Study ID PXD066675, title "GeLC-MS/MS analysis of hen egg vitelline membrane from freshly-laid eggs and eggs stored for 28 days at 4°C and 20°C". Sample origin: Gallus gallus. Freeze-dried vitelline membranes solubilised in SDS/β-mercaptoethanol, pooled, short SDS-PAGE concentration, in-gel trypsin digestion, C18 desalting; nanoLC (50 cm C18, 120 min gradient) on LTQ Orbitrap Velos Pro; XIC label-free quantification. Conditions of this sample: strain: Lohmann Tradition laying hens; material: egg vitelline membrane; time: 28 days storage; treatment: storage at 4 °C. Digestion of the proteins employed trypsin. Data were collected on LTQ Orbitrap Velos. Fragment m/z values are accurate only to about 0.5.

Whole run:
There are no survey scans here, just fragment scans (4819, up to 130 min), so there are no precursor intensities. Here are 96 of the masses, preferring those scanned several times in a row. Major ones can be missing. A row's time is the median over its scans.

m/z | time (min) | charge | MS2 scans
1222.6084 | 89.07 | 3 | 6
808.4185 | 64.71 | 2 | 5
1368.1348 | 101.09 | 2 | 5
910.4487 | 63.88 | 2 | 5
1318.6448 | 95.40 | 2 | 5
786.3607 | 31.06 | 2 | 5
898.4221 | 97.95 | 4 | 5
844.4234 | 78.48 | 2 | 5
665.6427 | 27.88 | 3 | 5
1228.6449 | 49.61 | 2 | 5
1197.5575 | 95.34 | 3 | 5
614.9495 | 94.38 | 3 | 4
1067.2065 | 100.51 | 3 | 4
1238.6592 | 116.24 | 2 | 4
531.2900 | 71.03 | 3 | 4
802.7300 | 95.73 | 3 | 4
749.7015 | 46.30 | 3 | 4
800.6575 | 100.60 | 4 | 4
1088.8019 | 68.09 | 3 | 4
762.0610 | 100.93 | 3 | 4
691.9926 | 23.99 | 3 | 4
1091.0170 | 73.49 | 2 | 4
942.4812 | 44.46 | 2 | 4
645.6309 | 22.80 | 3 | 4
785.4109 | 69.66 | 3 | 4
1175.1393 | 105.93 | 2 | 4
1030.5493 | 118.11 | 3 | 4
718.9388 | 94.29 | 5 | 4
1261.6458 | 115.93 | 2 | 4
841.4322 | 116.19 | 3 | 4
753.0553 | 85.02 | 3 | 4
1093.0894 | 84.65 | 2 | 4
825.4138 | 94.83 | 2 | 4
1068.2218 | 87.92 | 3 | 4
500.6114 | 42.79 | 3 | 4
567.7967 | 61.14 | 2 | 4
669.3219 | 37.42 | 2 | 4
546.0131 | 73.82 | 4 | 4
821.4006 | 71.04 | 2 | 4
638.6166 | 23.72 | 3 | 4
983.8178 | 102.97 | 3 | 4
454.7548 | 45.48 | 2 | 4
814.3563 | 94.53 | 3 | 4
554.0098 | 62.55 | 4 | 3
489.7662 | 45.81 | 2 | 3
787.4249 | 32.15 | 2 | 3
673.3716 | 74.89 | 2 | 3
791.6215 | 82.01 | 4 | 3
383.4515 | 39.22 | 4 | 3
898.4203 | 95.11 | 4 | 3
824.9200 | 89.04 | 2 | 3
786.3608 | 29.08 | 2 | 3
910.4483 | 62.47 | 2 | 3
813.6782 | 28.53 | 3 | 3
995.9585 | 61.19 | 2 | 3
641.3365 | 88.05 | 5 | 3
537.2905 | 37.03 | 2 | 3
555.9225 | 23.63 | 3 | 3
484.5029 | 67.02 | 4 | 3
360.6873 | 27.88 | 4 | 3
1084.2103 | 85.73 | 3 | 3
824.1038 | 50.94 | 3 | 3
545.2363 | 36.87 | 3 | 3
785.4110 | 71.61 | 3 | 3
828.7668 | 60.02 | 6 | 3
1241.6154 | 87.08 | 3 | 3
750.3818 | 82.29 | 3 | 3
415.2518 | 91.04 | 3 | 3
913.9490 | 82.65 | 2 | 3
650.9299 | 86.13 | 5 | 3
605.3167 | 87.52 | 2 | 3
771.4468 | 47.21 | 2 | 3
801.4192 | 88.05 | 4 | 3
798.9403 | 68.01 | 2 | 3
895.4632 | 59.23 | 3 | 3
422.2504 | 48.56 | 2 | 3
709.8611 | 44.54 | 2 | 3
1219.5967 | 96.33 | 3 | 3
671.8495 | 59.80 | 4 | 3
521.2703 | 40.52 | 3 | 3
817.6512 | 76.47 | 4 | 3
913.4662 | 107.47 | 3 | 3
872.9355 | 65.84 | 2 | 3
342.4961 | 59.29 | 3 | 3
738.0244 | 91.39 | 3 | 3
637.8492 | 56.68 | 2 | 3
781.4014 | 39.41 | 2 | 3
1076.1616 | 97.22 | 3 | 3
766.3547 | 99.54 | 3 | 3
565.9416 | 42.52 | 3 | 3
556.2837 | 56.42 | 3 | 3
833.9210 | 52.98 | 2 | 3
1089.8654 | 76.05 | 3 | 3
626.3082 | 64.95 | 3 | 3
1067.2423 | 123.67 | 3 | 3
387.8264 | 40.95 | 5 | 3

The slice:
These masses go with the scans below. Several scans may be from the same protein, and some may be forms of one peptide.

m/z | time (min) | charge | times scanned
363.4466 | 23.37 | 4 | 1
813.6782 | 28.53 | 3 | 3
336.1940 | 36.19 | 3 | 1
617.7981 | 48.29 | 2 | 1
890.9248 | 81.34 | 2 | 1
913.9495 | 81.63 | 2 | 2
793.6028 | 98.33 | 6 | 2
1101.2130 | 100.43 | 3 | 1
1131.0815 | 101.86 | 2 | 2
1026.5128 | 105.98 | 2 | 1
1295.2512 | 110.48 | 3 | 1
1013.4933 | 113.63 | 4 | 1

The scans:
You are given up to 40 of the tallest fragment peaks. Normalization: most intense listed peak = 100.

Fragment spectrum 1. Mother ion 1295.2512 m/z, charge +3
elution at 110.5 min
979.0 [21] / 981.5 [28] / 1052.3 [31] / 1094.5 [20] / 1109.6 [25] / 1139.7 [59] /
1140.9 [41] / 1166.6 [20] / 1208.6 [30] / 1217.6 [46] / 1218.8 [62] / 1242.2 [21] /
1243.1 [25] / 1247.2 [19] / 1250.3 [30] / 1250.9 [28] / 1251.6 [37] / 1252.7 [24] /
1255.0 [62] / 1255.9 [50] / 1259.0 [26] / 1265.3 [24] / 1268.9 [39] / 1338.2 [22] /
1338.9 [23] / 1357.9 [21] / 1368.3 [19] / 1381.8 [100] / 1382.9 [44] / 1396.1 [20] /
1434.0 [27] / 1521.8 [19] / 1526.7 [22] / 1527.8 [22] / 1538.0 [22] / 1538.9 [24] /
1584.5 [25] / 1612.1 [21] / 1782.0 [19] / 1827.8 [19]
Peptide: GQTCGLCGNFNDIQTDDFKTTSGVIEGTSAAFGNTWK
Certainty: toss-up, 60%
Source protein: VWFD domain-containing protein (MUC5ACL, A0A8V0ZNE4), if the peptide is right
Assigned peaks:
y(9) or b(10) 981.5
y(11) 1139.7
y(11) isotope 1140.9
y(22)^2 1166.6
b(24)-18^2 1243.1
y(12) 1268.9
y(13) 1381.8
y(13) isotope 1382.9
y(15) 1538.0
y(15) isotope 1538.9

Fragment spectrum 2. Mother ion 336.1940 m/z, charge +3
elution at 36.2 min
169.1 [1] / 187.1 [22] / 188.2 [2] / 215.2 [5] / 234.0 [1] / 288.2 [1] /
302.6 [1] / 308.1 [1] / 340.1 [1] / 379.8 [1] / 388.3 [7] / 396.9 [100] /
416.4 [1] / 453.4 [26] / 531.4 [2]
Peptide: TINFDKLR
Certainty: near certain, 99%
Source protein: Ovalbumin-related protein Y (SERPINB14B, P01014)
Assigned peaks:
a(2) 187.1
b(2) 215.2
y(6)^2 396.9
y(7)^2 453.4
y(4) 531.4

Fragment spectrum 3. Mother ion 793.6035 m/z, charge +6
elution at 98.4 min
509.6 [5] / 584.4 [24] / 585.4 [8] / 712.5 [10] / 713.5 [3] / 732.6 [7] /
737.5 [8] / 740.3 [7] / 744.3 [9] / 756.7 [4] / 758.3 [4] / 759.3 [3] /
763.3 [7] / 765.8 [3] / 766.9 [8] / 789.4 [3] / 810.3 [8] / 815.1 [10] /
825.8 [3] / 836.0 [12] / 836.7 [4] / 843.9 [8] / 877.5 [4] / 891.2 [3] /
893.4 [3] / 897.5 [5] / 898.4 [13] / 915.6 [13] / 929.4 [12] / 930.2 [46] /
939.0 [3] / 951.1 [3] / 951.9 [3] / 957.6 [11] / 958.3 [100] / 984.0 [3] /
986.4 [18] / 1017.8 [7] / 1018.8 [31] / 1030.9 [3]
Peptide: not identified

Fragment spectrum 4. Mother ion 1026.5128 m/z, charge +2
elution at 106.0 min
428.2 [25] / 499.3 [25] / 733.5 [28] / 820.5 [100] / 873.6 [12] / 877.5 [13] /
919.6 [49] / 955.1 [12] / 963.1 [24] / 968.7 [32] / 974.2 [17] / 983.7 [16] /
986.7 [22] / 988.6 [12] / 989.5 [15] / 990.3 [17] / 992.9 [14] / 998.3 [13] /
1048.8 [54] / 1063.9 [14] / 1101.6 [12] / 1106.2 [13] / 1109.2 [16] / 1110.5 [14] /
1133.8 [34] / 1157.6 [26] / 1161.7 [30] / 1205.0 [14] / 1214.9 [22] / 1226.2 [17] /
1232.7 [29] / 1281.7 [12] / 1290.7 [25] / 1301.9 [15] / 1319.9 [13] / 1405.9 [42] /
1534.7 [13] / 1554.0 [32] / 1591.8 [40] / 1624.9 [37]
Peptide: ISFLGEDELEVSYAAPSPK
Certainty: near certain, 99%
Source protein: Extracellular fatty acid-binding protein (EXFABP, P21760)
Assigned peaks:
y(4) 428.2
y(5) 499.3
y(7) 733.5
y(8) 820.5
b(8)-18 873.6
y(9) 919.6
b(9)-18 986.7
y(10) 1048.8
b(10) 1133.8
y(11) 1161.7
b(11)-18 1214.9
b(11) 1232.7
y(12) 1290.7
b(12)-18 1301.9
b(12) 1319.9
y(13) 1405.9
y(14) 1534.7
b(14) 1554.0
y(15) 1591.8
b(15) 1624.9

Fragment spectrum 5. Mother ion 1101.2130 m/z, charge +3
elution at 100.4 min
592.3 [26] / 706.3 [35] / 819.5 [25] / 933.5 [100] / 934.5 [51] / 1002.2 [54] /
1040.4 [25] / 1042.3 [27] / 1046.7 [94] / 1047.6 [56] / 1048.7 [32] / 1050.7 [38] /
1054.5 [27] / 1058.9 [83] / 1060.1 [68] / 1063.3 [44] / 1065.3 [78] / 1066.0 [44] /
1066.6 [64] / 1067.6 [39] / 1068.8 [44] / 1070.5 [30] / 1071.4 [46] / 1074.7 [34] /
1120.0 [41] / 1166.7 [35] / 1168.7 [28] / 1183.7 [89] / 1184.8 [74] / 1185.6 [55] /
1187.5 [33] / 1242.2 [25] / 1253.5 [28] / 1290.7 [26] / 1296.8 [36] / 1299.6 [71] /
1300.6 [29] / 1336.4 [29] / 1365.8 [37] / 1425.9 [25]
Peptide: EQSVEGAVERVDSSGTFVQLHLNLAQTAC(cam)R
Certainty: very likely, 90%
Source protein: Retinoic acid receptor responder protein 2 (A0A0K0PUH6)
Assigned peaks:
y(10)^2 592.3
y(6) 706.3
y(7) 819.5
y(8) 933.5
y(8) isotope 934.5
y(18)^2 1002.2
y(9) 1046.7
y(9) isotope 1047.6
b(11)-18 or y(10)-17 1166.7
y(10) 1183.7
y(10) isotope 1184.8
y(21)^2 1187.5
b(23)^2 1242.2
y(11) 1296.8
b(12) 1299.6
b(12) isotope 1300.6

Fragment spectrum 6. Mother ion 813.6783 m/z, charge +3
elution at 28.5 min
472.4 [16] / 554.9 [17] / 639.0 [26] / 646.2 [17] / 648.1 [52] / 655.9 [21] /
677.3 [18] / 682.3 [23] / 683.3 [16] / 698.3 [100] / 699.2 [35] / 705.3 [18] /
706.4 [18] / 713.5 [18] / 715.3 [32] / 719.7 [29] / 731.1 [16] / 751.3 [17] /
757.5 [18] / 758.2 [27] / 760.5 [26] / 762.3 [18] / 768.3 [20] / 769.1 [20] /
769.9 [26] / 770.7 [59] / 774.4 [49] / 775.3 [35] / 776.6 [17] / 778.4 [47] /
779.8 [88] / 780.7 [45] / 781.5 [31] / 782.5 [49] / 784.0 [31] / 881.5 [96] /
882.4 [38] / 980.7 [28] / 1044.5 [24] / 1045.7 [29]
Peptide: KEC(cam)HC(cam)TYEGETYAPGTSFSSK
Certainty: very likely, 90%
Source protein: VWFD domain-containing protein (MUC5ACL, A0A8V0ZNE4)
Assigned peaks:
b(8)^2 554.9
b(10)^2 648.1
b(11)^2 698.3
y(7) 713.5
b(5) 715.3
y(14)^2 731.1
b(12)^2 779.8
y(9) 881.5
y(9) isotope 882.4
y(10) 1044.5

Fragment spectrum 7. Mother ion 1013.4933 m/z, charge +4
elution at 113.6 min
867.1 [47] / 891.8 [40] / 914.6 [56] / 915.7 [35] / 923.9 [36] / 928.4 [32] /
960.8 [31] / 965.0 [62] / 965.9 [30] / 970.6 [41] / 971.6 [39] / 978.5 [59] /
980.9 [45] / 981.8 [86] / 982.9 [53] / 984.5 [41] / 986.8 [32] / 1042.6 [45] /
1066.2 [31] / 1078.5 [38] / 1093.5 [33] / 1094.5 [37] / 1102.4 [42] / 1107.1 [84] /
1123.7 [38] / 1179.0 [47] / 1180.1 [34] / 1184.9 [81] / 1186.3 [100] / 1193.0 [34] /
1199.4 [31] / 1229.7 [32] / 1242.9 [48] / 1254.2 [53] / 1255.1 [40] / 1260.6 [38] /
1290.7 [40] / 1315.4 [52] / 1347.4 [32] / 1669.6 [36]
Peptide: no reliable match

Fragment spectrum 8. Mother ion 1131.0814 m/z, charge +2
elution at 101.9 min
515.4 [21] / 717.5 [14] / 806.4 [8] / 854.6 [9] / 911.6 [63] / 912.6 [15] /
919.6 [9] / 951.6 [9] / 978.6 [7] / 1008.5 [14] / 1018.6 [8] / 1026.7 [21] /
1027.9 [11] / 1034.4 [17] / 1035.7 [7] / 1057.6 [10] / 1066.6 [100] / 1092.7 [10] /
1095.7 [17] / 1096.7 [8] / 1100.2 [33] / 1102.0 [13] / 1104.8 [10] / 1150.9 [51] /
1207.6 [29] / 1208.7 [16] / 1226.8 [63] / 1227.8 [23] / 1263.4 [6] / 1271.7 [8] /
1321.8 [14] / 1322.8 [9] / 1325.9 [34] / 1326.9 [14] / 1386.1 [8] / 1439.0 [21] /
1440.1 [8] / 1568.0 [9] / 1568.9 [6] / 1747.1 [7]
Peptide: VFLGNYELVLSDGHSDVIQR
Certainty: near certain, 99%
Source protein: VWFD domain-containing protein (MUC5ACL, A0A8V0ZNE4)
Assigned peaks:
y(4) 515.4
y(6) 717.5
b(7)-17 806.4
y(7) 854.6
y(8) 911.6
y(8) isotope 912.6
b(8)-17 919.6
y(17)^2 951.6
b(9)-17 1018.6
y(9) 1026.7
y(9) isotope 1027.9
b(9) 1035.7
y(10)-18 1095.7
y(11) 1226.8
y(11) isotope 1227.8
y(12) 1325.9
y(12) isotope 1326.9
y(13) 1439.0
y(13) isotope 1440.1
y(14) 1568.0
y(14) isotope 1568.9
b(16) 1747.1

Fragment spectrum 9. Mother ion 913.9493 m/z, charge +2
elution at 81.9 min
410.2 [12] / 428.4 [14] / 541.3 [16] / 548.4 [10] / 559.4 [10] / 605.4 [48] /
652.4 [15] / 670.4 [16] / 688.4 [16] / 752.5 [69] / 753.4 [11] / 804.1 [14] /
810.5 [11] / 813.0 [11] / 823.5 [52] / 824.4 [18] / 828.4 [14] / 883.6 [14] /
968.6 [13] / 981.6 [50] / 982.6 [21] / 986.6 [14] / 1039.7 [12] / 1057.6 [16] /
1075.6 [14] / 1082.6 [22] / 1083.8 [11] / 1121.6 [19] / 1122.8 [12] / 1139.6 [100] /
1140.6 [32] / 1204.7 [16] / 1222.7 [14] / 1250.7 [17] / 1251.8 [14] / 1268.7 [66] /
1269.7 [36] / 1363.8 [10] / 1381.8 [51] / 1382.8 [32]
Peptide: TTSGVIEGTSAAFGNTWK
Certainty: near certain, 99%
Source protein: VWFD domain-containing protein (MUC5ACL, A0A8V0ZNE4)
Assigned peaks:
b(5)-18 428.4
y(4) 548.4
b(6) 559.4
y(5) 605.4
b(7)-18 670.4
b(7) 688.4
y(6) 752.5
y(6) isotope 753.4
y(16)-18^2 804.1
y(16)^2 813.0
y(7) 823.5
y(7) isotope 824.4
y(9) 981.6
y(9) isotope 982.6
b(11)-18 986.6
b(12)-18 1057.6
b(12) 1075.6
y(10) 1082.6
y(10) isotope 1083.8
y(11)-18 1121.6
y(11)-18 isotope 1122.8
y(11) 1139.6
y(11) isotope 1140.6
b(13)-18 1204.7
b(13) 1222.7
y(12)-18 1250.7
y(12)-18 isotope 1251.8
y(12) 1268.7
y(12) isotope 1269.7
y(13)-18 1363.8
y(13) 1381.8
y(13) isotope 1382.8

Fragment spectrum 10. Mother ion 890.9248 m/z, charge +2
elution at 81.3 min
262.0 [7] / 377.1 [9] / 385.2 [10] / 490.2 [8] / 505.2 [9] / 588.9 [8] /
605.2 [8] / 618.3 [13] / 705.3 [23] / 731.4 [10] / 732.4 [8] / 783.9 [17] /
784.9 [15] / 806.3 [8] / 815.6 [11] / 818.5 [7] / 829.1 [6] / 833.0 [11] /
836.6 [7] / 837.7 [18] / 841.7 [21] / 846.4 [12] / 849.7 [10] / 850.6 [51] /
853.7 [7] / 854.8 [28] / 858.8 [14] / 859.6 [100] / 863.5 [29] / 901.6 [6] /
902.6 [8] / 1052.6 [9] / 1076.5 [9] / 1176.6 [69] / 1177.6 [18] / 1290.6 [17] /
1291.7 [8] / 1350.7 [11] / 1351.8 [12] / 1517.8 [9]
Peptide: ITFENPC(cam)TLSIENDK
Certainty: near certain, 99%
Source protein: VWFD domain-containing protein (MUC5ACL, A0A8V0ZNE4)
Assigned peaks:
y(2) 262.0
y(4) 505.2
y(10)^2 588.9
b(5) 605.2
y(5) 618.3
y(6) 705.3
y(13)^2 783.9
y(7) 818.5
y(8)-18 901.6
y(8)-17 902.6
b(9) 1076.5
y(10) 1176.6
y(10) isotope 1177.6
y(11) 1290.6
y(11) isotope 1291.7

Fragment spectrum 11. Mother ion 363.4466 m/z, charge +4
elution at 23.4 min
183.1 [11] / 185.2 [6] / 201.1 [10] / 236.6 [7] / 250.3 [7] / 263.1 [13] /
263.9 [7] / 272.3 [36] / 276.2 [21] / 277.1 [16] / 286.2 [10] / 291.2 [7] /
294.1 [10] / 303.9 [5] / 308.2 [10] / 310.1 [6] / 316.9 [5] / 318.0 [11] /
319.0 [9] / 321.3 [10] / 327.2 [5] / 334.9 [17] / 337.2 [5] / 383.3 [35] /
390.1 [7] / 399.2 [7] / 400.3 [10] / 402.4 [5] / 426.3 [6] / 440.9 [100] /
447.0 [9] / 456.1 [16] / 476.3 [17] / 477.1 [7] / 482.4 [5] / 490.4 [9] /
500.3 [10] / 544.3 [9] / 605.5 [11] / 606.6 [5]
Peptide: IRETADFKVDTR
Certainty: near certain, 98%
Source protein: Filamin B (FLNB, A0A1D5NYG3)
Assigned peaks:
y(2) 276.2
b(5)^2 286.2
y(8)^3 318.0
y(6)^2 383.3
b(3) 399.2
y(7)^2 440.9
y(8)^2 476.3
y(4) 490.4
b(4) 500.3

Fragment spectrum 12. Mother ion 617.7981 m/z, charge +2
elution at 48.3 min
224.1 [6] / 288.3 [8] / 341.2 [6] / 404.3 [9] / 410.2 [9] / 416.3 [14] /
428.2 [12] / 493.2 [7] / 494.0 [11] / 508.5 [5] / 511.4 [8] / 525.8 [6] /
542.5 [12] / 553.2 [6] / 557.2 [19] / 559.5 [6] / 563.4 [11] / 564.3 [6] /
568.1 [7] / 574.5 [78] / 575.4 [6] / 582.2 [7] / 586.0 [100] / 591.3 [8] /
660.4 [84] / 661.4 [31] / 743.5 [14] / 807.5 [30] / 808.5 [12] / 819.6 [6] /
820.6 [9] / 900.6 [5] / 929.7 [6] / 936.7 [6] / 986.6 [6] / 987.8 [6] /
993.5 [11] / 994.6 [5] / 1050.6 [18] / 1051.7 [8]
Peptide: SPGGEM(ox)PFQIR
Certainty: near certain, 99%
Source protein: VWFD domain-containing protein (MUC5ACL, A0A8V0ZNE4)
Assigned peaks:
b(3)-18 224.1
y(2) 288.3
y(6)^2 404.3
b(5)-18 410.2
y(3) 416.3
b(5) 428.2
y(9)^2 525.8
b(6)-18 557.2
y(4) 563.4
y(10)^2 574.5
y(5) 660.4
y(5) isotope 661.4
y(6) 807.5
y(6) isotope 808.5
y(8) 993.5
y(8) isotope 994.6
y(9) 1050.6
y(9) isotope 1051.7

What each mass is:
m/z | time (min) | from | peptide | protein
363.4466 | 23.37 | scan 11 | IRETADFKVDTR | FLNB
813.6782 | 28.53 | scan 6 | KEC(cam)HC(cam)TYEGETYAPGTSFSSK | MUC5ACL
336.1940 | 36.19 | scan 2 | TINFDKLR | SERPINB14B
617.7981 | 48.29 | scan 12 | SPGGEM(ox)PFQIR | MUC5ACL
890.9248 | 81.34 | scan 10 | ITFENPC(cam)TLSIENDK | MUC5ACL
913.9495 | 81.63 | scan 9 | TTSGVIEGTSAAFGNTWK | MUC5ACL
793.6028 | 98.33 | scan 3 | unlabelled | -
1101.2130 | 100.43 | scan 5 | EQSVEGAVERVDSSGTFVQLHLNLAQTAC(cam)R | Retinoic acid receptor responder protein 2 (A0A0K0PUH6)
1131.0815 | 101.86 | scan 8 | VFLGNYELVLSDGHSDVIQR | MUC5ACL
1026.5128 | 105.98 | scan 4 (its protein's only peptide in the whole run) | ISFLGEDELEVSYAAPSPK | EXFABP (rests on one peptide)
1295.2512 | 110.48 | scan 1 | GQTCGLCGNFNDIQTDDFKTTSGVIEGTSAAFGNTWK (uncertain) | MUC5ACL, if the peptide is right
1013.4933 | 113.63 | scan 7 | unlabelled | -

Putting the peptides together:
- Scans 6, 8, 9, 10 and 12: 5 peptides of VWFD domain-containing protein (MUC5ACL, A0A8V0ZNE4). These scans cover residues 396-416, 588-605, 615-629 and 969-999 of its 2139 residues. Scan 1 may belong here too.